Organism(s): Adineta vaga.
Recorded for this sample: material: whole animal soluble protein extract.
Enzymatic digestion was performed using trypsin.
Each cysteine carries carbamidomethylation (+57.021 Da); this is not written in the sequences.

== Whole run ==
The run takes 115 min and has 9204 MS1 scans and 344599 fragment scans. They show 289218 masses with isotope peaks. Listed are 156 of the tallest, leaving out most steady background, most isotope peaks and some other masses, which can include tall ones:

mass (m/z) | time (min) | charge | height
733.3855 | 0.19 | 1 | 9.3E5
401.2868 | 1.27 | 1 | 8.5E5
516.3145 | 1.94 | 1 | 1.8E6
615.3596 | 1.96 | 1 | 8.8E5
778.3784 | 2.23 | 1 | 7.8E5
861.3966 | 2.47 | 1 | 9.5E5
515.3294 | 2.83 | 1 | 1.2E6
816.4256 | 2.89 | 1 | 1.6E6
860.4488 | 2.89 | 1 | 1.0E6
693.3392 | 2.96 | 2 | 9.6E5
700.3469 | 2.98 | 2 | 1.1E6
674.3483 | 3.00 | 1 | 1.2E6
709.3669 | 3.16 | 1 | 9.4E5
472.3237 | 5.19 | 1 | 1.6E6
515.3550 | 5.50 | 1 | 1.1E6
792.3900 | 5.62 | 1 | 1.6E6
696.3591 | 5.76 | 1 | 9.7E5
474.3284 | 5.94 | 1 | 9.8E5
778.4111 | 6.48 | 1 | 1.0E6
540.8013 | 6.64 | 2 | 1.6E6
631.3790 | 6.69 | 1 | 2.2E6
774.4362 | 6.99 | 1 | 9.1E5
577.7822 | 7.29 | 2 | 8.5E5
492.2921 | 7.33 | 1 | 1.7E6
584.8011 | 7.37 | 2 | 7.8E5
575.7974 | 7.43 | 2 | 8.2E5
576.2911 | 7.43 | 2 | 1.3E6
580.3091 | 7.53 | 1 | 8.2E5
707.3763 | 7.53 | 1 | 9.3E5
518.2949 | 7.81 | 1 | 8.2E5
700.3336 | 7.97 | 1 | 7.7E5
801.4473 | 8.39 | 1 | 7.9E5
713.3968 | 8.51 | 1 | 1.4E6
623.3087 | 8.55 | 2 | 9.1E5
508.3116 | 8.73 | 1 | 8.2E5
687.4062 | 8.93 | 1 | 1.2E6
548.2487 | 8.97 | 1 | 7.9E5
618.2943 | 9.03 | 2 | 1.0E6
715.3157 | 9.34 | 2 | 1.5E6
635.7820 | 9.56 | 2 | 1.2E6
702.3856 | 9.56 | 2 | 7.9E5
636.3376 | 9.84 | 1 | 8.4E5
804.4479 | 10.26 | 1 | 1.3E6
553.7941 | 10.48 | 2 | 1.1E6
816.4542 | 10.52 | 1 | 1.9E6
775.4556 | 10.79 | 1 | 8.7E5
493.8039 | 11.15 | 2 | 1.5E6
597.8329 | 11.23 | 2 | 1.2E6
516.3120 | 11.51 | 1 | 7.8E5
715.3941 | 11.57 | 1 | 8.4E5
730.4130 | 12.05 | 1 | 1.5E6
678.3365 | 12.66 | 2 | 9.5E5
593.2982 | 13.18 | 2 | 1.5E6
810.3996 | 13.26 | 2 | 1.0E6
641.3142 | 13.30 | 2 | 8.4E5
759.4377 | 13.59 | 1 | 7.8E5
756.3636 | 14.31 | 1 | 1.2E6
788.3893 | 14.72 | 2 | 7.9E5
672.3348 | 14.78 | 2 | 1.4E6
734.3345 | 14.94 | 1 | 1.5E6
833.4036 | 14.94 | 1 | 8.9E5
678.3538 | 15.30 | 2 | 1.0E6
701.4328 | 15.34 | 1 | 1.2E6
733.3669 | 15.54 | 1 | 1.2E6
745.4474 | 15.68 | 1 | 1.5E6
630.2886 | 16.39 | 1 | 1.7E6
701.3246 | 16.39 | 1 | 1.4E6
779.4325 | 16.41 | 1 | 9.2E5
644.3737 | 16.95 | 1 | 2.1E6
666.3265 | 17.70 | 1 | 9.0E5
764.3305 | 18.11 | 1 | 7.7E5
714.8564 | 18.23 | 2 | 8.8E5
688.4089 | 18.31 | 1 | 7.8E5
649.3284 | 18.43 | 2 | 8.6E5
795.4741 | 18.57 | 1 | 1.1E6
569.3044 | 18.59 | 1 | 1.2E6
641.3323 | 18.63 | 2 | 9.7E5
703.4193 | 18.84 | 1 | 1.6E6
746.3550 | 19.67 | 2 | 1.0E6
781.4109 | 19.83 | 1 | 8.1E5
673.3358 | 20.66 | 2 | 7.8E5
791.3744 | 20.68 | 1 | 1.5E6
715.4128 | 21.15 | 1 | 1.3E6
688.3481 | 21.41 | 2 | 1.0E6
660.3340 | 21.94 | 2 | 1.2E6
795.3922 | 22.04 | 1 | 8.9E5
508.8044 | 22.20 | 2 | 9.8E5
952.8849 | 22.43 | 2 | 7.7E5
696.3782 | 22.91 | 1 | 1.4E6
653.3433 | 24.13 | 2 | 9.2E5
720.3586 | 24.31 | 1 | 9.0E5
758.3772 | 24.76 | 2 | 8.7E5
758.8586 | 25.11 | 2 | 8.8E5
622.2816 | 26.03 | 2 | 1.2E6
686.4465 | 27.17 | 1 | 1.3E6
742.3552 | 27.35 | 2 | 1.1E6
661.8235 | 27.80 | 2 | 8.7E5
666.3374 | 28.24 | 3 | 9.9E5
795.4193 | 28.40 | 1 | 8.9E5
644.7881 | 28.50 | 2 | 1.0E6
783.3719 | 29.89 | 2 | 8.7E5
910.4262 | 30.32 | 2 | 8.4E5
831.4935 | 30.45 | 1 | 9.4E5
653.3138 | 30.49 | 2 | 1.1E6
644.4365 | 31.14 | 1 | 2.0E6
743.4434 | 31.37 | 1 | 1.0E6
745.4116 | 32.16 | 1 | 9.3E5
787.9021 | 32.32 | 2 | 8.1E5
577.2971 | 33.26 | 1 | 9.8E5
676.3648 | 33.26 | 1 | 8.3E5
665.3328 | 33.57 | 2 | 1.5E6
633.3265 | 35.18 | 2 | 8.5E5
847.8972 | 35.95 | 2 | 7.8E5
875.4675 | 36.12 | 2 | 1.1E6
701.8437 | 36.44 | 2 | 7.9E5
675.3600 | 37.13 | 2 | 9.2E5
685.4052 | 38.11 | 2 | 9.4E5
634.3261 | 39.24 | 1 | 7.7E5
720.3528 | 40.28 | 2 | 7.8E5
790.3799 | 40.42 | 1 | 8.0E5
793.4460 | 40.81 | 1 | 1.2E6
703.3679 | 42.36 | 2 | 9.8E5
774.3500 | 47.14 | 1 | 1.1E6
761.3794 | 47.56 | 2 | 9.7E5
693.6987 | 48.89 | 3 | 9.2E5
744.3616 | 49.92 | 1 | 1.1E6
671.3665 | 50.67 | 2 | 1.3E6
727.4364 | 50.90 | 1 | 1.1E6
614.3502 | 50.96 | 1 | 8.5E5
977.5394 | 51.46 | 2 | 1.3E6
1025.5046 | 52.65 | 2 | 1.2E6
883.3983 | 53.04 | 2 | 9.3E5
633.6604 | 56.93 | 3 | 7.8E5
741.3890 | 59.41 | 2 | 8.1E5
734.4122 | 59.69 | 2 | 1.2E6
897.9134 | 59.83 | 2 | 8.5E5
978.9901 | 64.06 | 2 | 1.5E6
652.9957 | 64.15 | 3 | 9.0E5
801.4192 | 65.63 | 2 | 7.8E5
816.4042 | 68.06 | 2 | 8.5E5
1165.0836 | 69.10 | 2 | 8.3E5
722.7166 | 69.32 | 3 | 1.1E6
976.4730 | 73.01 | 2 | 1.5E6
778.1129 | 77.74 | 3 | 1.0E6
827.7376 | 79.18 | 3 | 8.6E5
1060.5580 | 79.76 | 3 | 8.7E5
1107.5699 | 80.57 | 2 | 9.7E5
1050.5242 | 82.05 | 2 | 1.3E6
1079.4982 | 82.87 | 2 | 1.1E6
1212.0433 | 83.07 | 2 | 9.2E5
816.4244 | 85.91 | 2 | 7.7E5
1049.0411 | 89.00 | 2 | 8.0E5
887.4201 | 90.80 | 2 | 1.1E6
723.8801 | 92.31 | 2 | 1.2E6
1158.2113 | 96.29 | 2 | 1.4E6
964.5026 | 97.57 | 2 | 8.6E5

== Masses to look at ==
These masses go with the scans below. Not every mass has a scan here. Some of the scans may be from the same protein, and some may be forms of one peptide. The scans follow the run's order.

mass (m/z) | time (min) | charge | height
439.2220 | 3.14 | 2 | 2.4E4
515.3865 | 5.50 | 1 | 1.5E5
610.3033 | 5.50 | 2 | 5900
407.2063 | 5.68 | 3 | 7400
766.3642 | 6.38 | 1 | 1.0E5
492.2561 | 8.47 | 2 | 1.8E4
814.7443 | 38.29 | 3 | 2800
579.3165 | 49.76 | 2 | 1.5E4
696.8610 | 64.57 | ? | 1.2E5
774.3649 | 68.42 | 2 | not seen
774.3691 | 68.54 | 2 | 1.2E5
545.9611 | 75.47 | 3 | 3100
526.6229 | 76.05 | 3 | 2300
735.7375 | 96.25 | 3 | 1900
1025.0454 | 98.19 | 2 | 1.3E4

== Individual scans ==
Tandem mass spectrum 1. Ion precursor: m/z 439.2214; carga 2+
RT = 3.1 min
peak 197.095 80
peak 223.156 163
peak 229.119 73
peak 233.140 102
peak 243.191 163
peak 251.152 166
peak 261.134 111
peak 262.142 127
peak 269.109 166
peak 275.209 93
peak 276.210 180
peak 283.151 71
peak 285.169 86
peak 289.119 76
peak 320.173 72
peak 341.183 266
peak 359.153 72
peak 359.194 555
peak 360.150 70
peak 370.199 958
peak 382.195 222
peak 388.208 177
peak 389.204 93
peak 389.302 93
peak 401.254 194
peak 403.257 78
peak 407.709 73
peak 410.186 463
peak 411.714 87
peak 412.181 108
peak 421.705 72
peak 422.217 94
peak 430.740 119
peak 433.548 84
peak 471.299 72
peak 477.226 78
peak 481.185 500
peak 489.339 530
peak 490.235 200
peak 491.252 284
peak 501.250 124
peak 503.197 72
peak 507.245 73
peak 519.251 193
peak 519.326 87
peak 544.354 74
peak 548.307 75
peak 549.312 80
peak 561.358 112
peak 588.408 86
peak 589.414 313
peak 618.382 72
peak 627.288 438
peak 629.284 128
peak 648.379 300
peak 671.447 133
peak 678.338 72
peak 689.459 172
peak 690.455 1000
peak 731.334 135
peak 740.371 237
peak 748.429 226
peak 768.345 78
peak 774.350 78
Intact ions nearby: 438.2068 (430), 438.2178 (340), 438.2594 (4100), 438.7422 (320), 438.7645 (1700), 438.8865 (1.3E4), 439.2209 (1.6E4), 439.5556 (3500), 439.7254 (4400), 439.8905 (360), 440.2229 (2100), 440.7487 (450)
Leading candidate: HLHMPDK - 99%
From: Isocitrate dehydrogenase [NAD] subunit, mitochondrial (XAT740_LOCUS735, A0A813PPH8, Adineta ricciae)
What each peak is:
- 223.156: a(2)
- 233.140: b(2)-H2O
- 251.152: b(2)
- 262.142: y(2)
- 341.183: y(3)-H2O
- 359.194: y(3)
- 370.199: b(3)-H2O
- 382.195: internal-LHM
- 388.208: b(3)
- 481.185: internal-HMPD
- 490.235: y(4)
- 519.251: b(4)
- 627.288: y(5)
- 731.334: b(6)
- 740.371: y(6)

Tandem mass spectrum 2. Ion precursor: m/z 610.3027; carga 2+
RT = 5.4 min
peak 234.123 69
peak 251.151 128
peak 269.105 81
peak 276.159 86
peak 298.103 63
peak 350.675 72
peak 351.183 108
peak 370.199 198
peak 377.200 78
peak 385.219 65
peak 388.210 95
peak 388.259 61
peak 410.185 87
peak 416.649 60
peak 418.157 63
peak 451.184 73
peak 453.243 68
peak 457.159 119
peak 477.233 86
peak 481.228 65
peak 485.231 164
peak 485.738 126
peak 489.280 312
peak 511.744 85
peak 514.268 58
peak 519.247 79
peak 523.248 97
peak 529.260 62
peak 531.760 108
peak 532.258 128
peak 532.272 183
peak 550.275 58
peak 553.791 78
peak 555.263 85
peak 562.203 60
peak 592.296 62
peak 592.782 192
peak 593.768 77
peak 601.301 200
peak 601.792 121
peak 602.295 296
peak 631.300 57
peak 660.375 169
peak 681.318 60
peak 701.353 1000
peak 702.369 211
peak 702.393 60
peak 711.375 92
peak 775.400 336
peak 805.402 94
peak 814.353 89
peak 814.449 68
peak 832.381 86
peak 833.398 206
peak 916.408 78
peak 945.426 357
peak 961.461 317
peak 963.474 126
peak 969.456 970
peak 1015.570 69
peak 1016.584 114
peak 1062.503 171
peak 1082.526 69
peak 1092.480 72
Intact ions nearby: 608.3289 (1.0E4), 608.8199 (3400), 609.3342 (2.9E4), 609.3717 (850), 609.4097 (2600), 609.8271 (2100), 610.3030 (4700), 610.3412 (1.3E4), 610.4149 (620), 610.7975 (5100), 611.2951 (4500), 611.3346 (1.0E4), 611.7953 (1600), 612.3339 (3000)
Compared with scan 1, the neutral mass is about 342.16 Da heavier. Shared peaks include that scan's b(2), b(3) and b(4). Moved by the same mass: scan 1's y(3) to 701.353 (y(6) here), y(5) to 969.456 (y(8) here), y(6) to 1082.526 (y(9) here).
Leading candidate: HLHMPDKADR - 98%
From: Isocitrate dehydrogenase [NAD] subunit, mitochondrial (XAT740_LOCUS735, A0A813PPH8, Adineta ricciae)
What each peak is:
- 251.151: b(2)
- 351.183: y(6)^2
- 370.199: b(3)-H2O
- 388.210: b(3)
- 485.231: y(8)^2
- 489.280: y(4)
- 519.247: b(4)
- 523.248: b(9)^2
- 601.301: precursor-H2O^2
- 601.792: precursor-NH3^2
- 701.353: y(6)
- 969.456: y(8)
- 1082.526: y(9)

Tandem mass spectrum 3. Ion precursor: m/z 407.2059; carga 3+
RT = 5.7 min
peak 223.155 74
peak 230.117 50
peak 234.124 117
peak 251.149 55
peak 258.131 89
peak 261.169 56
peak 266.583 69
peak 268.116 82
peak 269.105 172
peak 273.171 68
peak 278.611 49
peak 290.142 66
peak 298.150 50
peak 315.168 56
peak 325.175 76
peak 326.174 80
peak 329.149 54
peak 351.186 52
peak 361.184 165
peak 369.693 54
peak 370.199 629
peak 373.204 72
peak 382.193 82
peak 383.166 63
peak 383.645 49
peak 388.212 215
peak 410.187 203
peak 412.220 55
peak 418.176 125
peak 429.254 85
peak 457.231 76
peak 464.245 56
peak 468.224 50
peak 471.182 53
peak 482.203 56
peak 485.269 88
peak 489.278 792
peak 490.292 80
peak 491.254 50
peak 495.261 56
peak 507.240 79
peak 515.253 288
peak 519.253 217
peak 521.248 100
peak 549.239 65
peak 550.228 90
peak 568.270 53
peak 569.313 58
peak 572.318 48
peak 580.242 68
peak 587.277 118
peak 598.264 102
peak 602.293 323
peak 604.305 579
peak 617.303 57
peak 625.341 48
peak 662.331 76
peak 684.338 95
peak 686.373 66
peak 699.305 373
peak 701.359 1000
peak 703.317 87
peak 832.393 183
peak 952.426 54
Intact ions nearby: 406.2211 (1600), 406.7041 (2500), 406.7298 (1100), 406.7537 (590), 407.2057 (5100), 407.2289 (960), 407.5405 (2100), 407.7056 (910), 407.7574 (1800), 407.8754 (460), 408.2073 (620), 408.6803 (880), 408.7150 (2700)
Same neutral mass as scan 2, at another charge and at about the same time. Recurring here: that scan's b(2), b(3), b(4), y(4), y(6) and y(6)^2.
Leading candidate: HLHMPDKADR - 99%
From: Isocitrate dehydrogenase [NAD] subunit, mitochondrial (XAT740_LOCUS735, A0A813PPH8, Adineta ricciae)
What each peak is:
- 223.155: a(2)
- 251.149: b(2)
- 269.105: internal-HM
- 290.142: y(2)
- 315.168: internal-DKA
- 351.186: y(6)^2
- 361.184: y(3)
- 370.199: b(3)-H2O
- 382.193: internal-LHM
- 388.212: b(3)
- 412.220: internal-PDKA
- 489.278: y(4)
- 491.254: a(4)
- 519.253: b(4)
- 587.277: y(5)-NH3
- 604.305: y(5)
- 684.338: y(6)-NH3
- 701.359: y(6)
- 832.393: y(7)
- 952.426: y(8)-NH3

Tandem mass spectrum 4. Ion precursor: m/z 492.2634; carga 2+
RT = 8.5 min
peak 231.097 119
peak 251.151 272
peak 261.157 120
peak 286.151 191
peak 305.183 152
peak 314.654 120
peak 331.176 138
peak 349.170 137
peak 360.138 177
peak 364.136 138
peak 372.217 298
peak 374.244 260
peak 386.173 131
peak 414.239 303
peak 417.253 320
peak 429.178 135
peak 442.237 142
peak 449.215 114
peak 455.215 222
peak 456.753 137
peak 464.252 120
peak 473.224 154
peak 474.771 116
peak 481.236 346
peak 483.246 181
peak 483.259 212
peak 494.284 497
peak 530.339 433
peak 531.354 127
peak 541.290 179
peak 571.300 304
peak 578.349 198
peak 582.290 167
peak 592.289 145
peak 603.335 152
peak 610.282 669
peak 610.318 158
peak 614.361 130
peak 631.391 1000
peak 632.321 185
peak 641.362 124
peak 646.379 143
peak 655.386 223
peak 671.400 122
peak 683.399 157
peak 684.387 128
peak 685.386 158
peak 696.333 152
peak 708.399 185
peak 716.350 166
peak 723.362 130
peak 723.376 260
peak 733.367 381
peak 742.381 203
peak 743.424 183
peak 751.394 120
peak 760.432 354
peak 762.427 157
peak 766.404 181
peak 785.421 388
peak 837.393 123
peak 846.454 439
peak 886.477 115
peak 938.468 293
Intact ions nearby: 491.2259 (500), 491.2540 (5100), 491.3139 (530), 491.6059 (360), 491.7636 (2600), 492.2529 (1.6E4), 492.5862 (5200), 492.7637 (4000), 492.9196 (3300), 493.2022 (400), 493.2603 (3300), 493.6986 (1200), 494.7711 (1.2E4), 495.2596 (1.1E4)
Leading candidate: HLTEELNK - 99%
From: SH3 domain-containing protein (EDS130_LOCUS26422, A0A814XVU5, Adineta ricciae)
What each peak is:
- 251.151: b(2)
- 261.157: y(2)
- 360.138: internal-TEE
- 374.244: y(3)
- 473.224: internal-LTEE
- 481.236: b(4)
- 483.259: precursor-H2O^2
- 582.290: a(5)
- 610.282: b(5)
- 632.321: y(5)
- 716.350: y(6)-NH3
- 723.362: b(6)
- 733.367: y(6)
- 846.454: y(7)

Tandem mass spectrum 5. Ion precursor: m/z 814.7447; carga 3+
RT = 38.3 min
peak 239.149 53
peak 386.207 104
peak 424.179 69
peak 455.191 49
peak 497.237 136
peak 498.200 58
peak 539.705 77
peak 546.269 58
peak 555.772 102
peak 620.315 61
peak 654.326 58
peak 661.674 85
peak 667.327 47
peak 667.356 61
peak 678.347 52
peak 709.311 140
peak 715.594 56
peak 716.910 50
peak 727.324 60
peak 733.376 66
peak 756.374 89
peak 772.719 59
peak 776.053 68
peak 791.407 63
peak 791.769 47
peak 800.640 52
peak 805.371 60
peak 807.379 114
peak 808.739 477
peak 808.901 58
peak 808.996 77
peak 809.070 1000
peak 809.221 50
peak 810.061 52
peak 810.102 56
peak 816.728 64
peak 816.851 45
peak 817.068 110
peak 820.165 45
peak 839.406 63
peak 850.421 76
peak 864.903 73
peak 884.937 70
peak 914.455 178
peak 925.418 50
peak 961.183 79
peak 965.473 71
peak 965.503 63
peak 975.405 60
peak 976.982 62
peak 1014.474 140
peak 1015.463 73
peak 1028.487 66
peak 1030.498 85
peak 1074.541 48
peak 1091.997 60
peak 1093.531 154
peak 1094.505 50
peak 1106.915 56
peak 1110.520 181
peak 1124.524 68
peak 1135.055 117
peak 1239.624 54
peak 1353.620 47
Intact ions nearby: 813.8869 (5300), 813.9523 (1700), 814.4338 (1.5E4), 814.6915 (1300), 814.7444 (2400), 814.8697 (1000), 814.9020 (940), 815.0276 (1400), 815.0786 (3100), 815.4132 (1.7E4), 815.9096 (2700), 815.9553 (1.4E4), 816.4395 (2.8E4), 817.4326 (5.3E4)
Leading candidate: QKEQTQSFINKPCSLYVTDR - 90%
From: SH3 domain-containing protein (EDS130_LOCUS26422, A0A814XVU5, Adineta ricciae)
What each peak is:
- 239.149: b(2)-H2O
- 386.207: b(3)
- 497.237: b(4)-NH3
- 555.772: y(9)^2
- 733.376: y(12)^2
- 808.739: precursor-H2O^3
- 809.070: precursor-NH3^3
- 850.421: y(14)^2
- 914.455: y(15)^2
- 976.982: b(16)^2
- 1093.531: y(18)^2
- 1110.520: y(9)

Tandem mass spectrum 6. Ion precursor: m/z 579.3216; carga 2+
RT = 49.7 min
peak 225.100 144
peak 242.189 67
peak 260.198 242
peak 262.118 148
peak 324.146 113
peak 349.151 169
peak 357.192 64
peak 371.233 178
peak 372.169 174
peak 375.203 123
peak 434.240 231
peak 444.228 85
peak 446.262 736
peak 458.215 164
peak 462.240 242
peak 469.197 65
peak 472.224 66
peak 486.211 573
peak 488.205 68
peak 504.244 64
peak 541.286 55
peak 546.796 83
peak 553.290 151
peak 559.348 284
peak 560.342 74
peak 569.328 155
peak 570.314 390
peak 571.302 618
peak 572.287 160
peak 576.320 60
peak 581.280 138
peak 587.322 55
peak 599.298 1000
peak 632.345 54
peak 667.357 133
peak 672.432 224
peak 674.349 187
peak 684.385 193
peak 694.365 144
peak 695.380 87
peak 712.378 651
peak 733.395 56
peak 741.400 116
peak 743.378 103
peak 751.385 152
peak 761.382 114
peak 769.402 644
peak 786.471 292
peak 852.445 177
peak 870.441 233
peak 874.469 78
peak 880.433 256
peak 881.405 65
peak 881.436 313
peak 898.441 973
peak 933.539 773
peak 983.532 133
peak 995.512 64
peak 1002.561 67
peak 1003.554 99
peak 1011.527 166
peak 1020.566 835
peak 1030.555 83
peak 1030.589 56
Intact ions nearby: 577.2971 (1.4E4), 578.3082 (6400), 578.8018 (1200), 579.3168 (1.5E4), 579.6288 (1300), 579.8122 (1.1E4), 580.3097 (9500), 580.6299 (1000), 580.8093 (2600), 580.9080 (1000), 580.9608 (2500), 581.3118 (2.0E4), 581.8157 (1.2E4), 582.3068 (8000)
Leading candidate: HSFNLLGELK - 99%
From: SH3 domain-containing protein (EDS130_LOCUS26422, A0A814XVU5, Adineta ricciae)
What each peak is:
- 225.100: b(2)
- 242.189: y(2)-H2O
- 260.198: y(2)
- 262.118: internal-FN
- 349.151: internal-SFN
- 371.233: y(3)-H2O
- 372.169: b(3)
- 375.203: internal-FNL
- 446.262: y(4)
- 458.215: a(4)
- 486.211: b(4)
- 559.348: y(5)
- 570.314: precursor-H2O^2
- 571.302: a(5)
- 581.280: b(5)-H2O
- 599.298: b(5)
- 672.432: y(6)
- 684.385: a(6)
- 694.365: b(6)-H2O
- 712.378: b(6)
- 751.385: b(7)-H2O
- 769.402: b(7)
- 786.471: y(7)
- 880.433: b(8)-H2O
- 898.441: b(8)
- 933.539: y(8)
- 983.532: a(9)
- 1002.561: y(9)-H2O
- 1003.554: y(9)-NH3
- 1011.527: b(9)
- 1020.566: y(9)

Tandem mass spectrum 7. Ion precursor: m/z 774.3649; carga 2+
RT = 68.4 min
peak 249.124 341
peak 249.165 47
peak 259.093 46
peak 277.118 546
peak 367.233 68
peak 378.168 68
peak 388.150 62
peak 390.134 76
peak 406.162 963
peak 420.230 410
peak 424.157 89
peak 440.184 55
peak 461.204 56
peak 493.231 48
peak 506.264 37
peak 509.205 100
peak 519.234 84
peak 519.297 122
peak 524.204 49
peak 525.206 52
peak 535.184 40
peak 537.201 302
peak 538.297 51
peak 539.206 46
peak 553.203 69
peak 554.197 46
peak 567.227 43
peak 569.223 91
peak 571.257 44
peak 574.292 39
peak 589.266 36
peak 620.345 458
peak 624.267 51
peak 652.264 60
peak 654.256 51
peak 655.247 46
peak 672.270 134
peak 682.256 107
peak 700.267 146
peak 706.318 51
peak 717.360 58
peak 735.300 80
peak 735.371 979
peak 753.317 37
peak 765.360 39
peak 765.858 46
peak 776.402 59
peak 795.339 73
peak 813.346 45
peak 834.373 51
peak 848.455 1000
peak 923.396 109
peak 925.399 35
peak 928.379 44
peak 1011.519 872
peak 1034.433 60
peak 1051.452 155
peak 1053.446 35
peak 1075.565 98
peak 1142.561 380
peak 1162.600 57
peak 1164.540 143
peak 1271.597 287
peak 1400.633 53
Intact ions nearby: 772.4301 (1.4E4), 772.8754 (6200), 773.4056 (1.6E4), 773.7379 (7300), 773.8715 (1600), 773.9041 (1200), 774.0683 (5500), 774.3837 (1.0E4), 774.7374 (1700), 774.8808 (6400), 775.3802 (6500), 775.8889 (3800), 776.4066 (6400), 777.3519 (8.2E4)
Leading candidate: FEEMYLDTVCLK - 99%
From: Isocitrate dehydrogenase [NAD] subunit, mitochondrial (XAT740_LOCUS735, A0A813PPH8, Adineta ricciae)
What each peak is:
- 249.124: a(2)
- 259.093: internal-EE
- 277.118: b(2)
- 378.168: a(3)
- 388.150: b(3)-H2O
- 390.134: internal-EEM
- 406.162: b(3)
- 420.230: y(3)
- 424.157: internal-EMY
- 493.231: internal-YLDT
- 506.264: y(8)^2
- 509.205: a(4)
- 519.297: y(4)
- 537.201: b(4)
- 620.345: y(5)
- 672.270: a(5)
- 682.256: b(5)-H2O
- 700.267: b(5)
- 717.360: y(6)-H2O
- 735.371: y(6)
- 765.360: precursor-H2O^2
- 765.858: precursor-H2O^2+i
- 795.339: b(6)-H2O
- 813.346: b(6)
- 848.455: y(7)
- 928.379: b(7)
- 1011.519: y(8)
- 1142.561: y(9)
- 1271.597: y(10)
- 1400.633: y(11)

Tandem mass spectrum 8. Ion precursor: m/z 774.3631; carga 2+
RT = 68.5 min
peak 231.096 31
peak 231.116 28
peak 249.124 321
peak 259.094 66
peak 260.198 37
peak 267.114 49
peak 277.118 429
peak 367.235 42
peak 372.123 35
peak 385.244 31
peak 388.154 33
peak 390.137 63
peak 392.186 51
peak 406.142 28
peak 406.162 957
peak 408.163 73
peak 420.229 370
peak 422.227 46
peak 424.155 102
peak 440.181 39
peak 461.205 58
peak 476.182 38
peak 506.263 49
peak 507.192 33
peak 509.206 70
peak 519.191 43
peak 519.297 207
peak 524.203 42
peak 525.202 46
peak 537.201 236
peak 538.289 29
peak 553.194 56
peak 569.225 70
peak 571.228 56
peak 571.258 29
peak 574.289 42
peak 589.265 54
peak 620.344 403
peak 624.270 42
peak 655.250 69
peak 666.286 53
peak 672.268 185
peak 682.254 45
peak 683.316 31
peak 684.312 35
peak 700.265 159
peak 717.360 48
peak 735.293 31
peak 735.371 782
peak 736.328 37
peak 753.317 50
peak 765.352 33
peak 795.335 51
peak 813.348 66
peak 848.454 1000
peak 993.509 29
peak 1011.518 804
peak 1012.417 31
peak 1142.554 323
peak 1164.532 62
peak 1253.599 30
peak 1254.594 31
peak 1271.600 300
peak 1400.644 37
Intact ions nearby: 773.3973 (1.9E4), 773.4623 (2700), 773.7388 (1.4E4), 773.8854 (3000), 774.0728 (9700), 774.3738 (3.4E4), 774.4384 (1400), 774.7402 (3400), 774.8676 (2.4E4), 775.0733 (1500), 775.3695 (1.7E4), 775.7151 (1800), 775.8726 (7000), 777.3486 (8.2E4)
The same precursor as scan 7 and at about the same time. Recurring here: scan 7's y(5), y(6), y(7), y(8), y(8)^2, y(9), y(10) and y(11).
Leading candidate: FEEMYLDTVCLK - 99%
From: Isocitrate dehydrogenase [NAD] subunit, mitochondrial (XAT740_LOCUS735, A0A813PPH8, Adineta ricciae)
What each peak is:
- 231.096: internal-EE-CO
- 249.124: a(2)
- 259.094: internal-EE
- 260.198: y(2)
- 277.118: b(2)
- 388.154: b(3)-H2O
- 406.142: internal-EMY-H2O
- 406.162: b(3)
- 420.229: y(3)
- 424.155: internal-EMY
- 476.182: internal-DTVC
- 506.263: y(8)^2
- 509.206: a(4)
- 519.191: b(4)-H2O
- 519.297: y(4)
- 537.201: b(4)
- 553.194: internal-EEMY
- 620.344: y(5)
- 672.268: a(5)
- 682.254: b(5)-H2O
- 700.265: b(5)
- 717.360: y(6)-H2O
- 735.371: y(6)
- 765.352: precursor-H2O^2
- 795.335: b(6)-H2O
- 813.348: b(6)
- 848.454: y(7)
- 993.509: y(8)-H2O
- 1011.518: y(8)
- 1142.554: y(9)
- 1253.599: y(10)-H2O
- 1254.594: y(10)-H2O+i
- 1271.600: y(10)
- 1400.644: y(11)

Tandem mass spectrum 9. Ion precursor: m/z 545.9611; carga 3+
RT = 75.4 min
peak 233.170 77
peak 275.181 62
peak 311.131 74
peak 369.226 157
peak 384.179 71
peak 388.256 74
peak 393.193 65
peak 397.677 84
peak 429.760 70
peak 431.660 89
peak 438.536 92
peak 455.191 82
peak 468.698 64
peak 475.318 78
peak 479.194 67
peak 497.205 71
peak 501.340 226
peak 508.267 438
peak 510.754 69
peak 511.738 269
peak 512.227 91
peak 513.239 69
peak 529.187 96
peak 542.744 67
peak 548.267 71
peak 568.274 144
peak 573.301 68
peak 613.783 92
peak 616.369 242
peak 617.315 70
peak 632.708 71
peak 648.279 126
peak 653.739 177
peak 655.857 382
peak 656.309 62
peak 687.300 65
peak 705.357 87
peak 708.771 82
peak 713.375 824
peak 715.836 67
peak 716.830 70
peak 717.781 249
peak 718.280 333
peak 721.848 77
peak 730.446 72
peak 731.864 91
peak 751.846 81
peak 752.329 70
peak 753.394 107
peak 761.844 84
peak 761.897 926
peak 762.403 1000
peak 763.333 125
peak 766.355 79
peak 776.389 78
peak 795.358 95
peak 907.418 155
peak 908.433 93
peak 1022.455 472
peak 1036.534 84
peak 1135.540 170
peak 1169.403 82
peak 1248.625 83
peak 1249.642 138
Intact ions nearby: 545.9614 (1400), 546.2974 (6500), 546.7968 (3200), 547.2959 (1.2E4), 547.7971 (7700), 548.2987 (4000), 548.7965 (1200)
Leading candidate: LPDDRYFIDILQK - 50%; IPDDRYFIDILQK - 50%
The I/L forms fit the peaks equally well.
From: SH3 domain-containing protein (EDS130_LOCUS26422, A0A814XVU5, Adineta ricciae)
What each peak is for the leading candidate:
- 388.256: y(3)
- 429.760: y(7)-H2O^2
- 501.340: y(4)
- 508.267: y(12)^3
- 568.274: b(9)^2
- 616.369: y(5)
- 655.857: y(10)^2
- 713.375: y(11)^2
- 761.897: y(12)^2
- 762.403: y(12)^2+i
- 1135.540: b(9)
- 1248.625: b(10)

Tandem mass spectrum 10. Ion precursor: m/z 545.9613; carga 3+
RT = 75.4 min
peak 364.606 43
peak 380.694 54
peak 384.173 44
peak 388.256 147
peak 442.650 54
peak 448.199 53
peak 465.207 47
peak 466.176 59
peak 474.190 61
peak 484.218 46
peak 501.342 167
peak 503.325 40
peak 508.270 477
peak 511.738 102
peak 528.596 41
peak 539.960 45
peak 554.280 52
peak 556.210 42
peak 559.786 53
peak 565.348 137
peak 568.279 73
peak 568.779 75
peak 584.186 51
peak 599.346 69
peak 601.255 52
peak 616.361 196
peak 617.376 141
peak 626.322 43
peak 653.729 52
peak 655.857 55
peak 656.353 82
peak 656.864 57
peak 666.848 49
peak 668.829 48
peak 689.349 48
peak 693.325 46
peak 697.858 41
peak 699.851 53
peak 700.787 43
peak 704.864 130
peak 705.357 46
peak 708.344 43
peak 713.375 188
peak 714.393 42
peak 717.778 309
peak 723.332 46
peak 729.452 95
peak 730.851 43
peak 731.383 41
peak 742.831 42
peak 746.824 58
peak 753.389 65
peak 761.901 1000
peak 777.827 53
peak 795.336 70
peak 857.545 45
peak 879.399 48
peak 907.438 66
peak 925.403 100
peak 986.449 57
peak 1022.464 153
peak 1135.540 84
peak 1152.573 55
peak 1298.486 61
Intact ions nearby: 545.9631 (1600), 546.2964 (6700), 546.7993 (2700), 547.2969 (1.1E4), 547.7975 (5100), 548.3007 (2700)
Leading candidate: LPDDRYFIDILQK - 50%; IPDDRYFIDILQK - 50%
The I/L forms fit the peaks equally well.
From: SH3 domain-containing protein (EDS130_LOCUS26422, A0A814XVU5, Adineta ricciae)
What each peak is for the leading candidate:
- 388.256: y(3)
- 484.218: internal-PDDR
- 501.342: y(4)
- 508.270: y(12)^3
- 539.960: precursor-H2O^3
- 568.279: b(9)^2
- 568.779: b(9)^2+i
- 599.346: y(5)-NH3
- 616.361: y(5)
- 655.857: y(10)^2
- 656.353: y(10)^2+i
- 704.864: y(11)-NH3^2
- 713.375: y(11)^2
- 729.452: y(6)
- 753.389: y(12)-NH3^2
- 761.901: y(12)^2
- 907.438: b(7)
- 1135.540: b(9)

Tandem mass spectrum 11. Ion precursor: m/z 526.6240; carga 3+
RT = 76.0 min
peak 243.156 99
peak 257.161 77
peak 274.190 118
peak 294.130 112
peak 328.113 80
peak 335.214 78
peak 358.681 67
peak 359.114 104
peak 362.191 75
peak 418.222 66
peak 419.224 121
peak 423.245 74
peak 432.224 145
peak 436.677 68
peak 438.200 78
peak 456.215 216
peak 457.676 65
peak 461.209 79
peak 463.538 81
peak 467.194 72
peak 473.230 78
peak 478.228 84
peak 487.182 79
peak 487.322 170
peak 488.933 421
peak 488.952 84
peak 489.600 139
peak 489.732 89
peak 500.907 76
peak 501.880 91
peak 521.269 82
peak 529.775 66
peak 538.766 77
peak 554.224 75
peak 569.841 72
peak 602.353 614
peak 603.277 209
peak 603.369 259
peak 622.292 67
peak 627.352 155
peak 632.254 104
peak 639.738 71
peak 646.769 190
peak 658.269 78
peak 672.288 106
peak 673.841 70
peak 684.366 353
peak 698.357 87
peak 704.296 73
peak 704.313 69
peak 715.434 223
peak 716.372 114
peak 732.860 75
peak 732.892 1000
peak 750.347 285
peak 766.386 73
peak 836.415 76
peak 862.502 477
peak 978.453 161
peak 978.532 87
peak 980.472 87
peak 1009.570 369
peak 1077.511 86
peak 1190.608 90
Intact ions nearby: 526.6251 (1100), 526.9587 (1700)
Leading candidate: LPDDKFFIDVLQK - 99%
From: a variant or close relative of SH3 domain-containing protein (EDS130_LOCUS26422, A0A814XVU5, Adineta ricciae)
What each peak is:
- 257.161: y(2)-H2O
- 328.113: internal-PDD
- 358.681: b(6)^2
- 423.245: y(7)-NH3^2
- 432.224: b(7)^2
- 487.322: y(4)
- 602.353: y(5)
- 603.277: internal-PDDKF
- 684.366: y(11)^2
- 698.357: b(6)-H2O
- 715.434: y(6)
- 716.372: b(6)
- 732.892: y(12)^2
- 750.347: internal-PDDKFF
- 862.502: y(7)
- 1009.570: y(8)
- 1190.608: b(10)

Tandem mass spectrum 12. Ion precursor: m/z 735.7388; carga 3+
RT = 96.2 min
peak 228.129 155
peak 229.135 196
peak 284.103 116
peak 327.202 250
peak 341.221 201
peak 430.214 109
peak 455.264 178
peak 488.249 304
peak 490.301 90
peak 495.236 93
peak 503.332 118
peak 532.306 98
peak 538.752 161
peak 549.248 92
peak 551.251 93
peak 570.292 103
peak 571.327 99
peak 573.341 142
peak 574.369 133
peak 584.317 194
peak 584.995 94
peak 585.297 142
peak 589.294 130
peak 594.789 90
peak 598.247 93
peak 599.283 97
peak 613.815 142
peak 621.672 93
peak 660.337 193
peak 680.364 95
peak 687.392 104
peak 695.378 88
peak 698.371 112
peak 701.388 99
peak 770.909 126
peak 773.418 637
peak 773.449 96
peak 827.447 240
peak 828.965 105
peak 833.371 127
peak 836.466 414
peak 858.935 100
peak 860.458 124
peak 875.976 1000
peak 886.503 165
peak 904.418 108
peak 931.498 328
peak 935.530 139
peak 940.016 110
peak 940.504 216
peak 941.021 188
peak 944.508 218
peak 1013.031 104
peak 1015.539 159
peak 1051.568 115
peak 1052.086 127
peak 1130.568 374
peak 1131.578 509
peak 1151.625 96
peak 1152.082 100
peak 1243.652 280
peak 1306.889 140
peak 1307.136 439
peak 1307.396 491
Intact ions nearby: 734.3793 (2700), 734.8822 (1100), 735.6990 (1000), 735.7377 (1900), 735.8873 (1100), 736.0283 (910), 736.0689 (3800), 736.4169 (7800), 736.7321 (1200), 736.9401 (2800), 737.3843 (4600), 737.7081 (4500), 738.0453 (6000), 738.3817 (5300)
Leading candidate: NLVQPLNYLSQAFDVVTKR - 90%
From: Isopenicillin N synthase-like Fe(2+) 2OG dioxygenase domain-containing protein (EDS130_LOCUS26224, A0A814XJC5, Adineta ricciae)
What each peak is:
- 327.202: b(3)
- 341.221: internal-LVQ
- 455.264: b(4)
- 488.249: internal-PLNY
- 503.332: y(4)
- 532.306: y(9)^2
- 770.909: y(13)^2
- 827.447: y(14)^2
- 875.976: y(15)^2
- 931.498: y(16)-NH3^2
- 935.530: y(8)
- 940.016: y(16)^2

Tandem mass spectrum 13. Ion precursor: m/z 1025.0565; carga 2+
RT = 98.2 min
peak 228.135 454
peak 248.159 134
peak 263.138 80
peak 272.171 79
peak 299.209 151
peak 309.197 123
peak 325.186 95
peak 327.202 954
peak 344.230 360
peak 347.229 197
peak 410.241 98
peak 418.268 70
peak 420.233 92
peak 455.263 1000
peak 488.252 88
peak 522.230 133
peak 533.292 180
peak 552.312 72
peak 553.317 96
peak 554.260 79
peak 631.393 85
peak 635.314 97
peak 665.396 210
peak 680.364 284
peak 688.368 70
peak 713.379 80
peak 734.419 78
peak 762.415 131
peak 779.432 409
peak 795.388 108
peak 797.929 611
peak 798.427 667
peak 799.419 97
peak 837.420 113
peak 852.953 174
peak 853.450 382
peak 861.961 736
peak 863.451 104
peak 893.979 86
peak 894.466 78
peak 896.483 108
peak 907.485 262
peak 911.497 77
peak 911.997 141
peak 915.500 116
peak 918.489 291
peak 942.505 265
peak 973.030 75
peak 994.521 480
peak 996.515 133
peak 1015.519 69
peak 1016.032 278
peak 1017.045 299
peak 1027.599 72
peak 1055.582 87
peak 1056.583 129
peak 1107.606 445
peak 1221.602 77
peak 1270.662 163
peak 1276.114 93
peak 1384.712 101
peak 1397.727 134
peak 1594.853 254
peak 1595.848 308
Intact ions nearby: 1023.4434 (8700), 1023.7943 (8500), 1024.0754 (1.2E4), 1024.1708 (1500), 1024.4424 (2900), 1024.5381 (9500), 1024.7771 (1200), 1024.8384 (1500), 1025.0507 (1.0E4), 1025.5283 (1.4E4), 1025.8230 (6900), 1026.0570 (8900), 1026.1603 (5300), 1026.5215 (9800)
Relative to scan 12, this peptide measures about 156.10 Da lighter. Shared peaks include scan 12's b(3) and b(4). Shifted by that mass, divided by the ion's charge: scan 12's y(4) to 347.229 (y(3) here), y(15)^2 to 797.929 (y(14)^2 here), y(16)^2 to 861.961 (y(15)^2 here).
Leading candidate: NLVQPLNYLSQAFDVVTK - 99%
From: Isopenicillin N synthase-like Fe(2+) 2OG dioxygenase domain-containing protein (EDS130_LOCUS26224, A0A814XJC5, Adineta ricciae)
What each peak is:
- 228.135: b(2)
- 248.159: y(2)
- 299.209: a(3)
- 309.197: b(3)-H2O
- 325.186: internal-VQP
- 327.202: b(3)
- 347.229: y(3)
- 455.263: b(4)
- 488.252: internal-PLNY
- 552.312: b(5)
- 665.396: b(6)
- 688.368: internal-PLNYLS
- 762.415: b(7)-NH3
- 779.432: b(7)
- 797.929: y(14)^2
- 798.427: y(14)^2+i
- 852.953: y(15)-H2O^2
- 853.450: y(15)-NH3^2
- 861.961: y(15)^2
- 907.485: y(8)
- 911.497: y(16)^2
- 911.997: y(16)^2+i
- 942.505: b(8)
- 994.521: y(9)
- 1016.032: precursor-H2O^2
- 1027.599: a(9)
- 1055.582: b(9)
- 1107.606: y(10)
- 1270.662: b(11)
- 1384.712: y(12)
- 1594.853: y(14)
- 1595.848: y(14)+i

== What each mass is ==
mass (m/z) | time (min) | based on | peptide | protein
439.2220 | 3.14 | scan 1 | HLHMPDK | Isocitrate dehydrogenase [NAD] subunit, mitochondrial (A0A813PPH8)
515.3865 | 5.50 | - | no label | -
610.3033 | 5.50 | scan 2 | HLHMPDKADR | Isocitrate dehydrogenase [NAD] subunit, mitochondrial (A0A813PPH8)
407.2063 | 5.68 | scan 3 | HLHMPDKADR | Isocitrate dehydrogenase [NAD] subunit, mitochondrial (A0A813PPH8)
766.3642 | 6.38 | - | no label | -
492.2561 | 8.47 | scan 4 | HLTEELNK | SH3 domain-containing protein (A0A814XVU5)
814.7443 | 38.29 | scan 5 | QKEQTQSFINKPCSLYVTDR | SH3 domain-containing protein (A0A814XVU5)
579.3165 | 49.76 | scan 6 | HSFNLLGELK | SH3 domain-containing protein (A0A814XVU5)
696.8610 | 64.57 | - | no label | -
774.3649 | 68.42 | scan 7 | FEEMYLDTVCLK | Isocitrate dehydrogenase [NAD] subunit, mitochondrial (A0A813PPH8)
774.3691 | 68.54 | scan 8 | FEEMYLDTVCLK | Isocitrate dehydrogenase [NAD] subunit, mitochondrial (A0A813PPH8)
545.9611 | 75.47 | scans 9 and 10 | LPDDRYFIDILQK (I or L uncertain) | SH3 domain-containing protein (A0A814XVU5)
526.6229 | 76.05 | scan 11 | LPDDKFFIDVLQK | a variant or close relative of SH3 domain-containing protein (A0A814XVU5)
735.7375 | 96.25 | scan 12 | NLVQPLNYLSQAFDVVTKR | Isopenicillin N synthase-like Fe(2+) 2OG dioxygenase domain-containing protein (A0A814XJC5)
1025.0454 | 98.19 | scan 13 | NLVQPLNYLSQAFDVVTK | Isopenicillin N synthase-like Fe(2+) 2OG dioxygenase domain-containing protein (A0A814XJC5)

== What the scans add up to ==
- Scans 1, 2, 3, 7 and 8: 3 peptides of Isocitrate dehydrogenase [NAD] subunit, mitochondrial (XAT740_LOCUS735, A0A813PPH8, Adineta ricciae). These scans cover residues 242-253 and 332-341 of its 381 residues.
- Scans 4, 5, 6, 9, 10 and 11: 5 peptides of SH3 domain-containing protein (EDS130_LOCUS26422, A0A814XVU5, Adineta ricciae) or of its close relatives.
- Scans 12 and 13: 2 peptides of Isopenicillin N synthase-like Fe(2+) 2OG dioxygenase domain-containing protein (EDS130_LOCUS26224, A0A814XJC5, Adineta ricciae). These scans cover residues 109-127 of its 346 residues.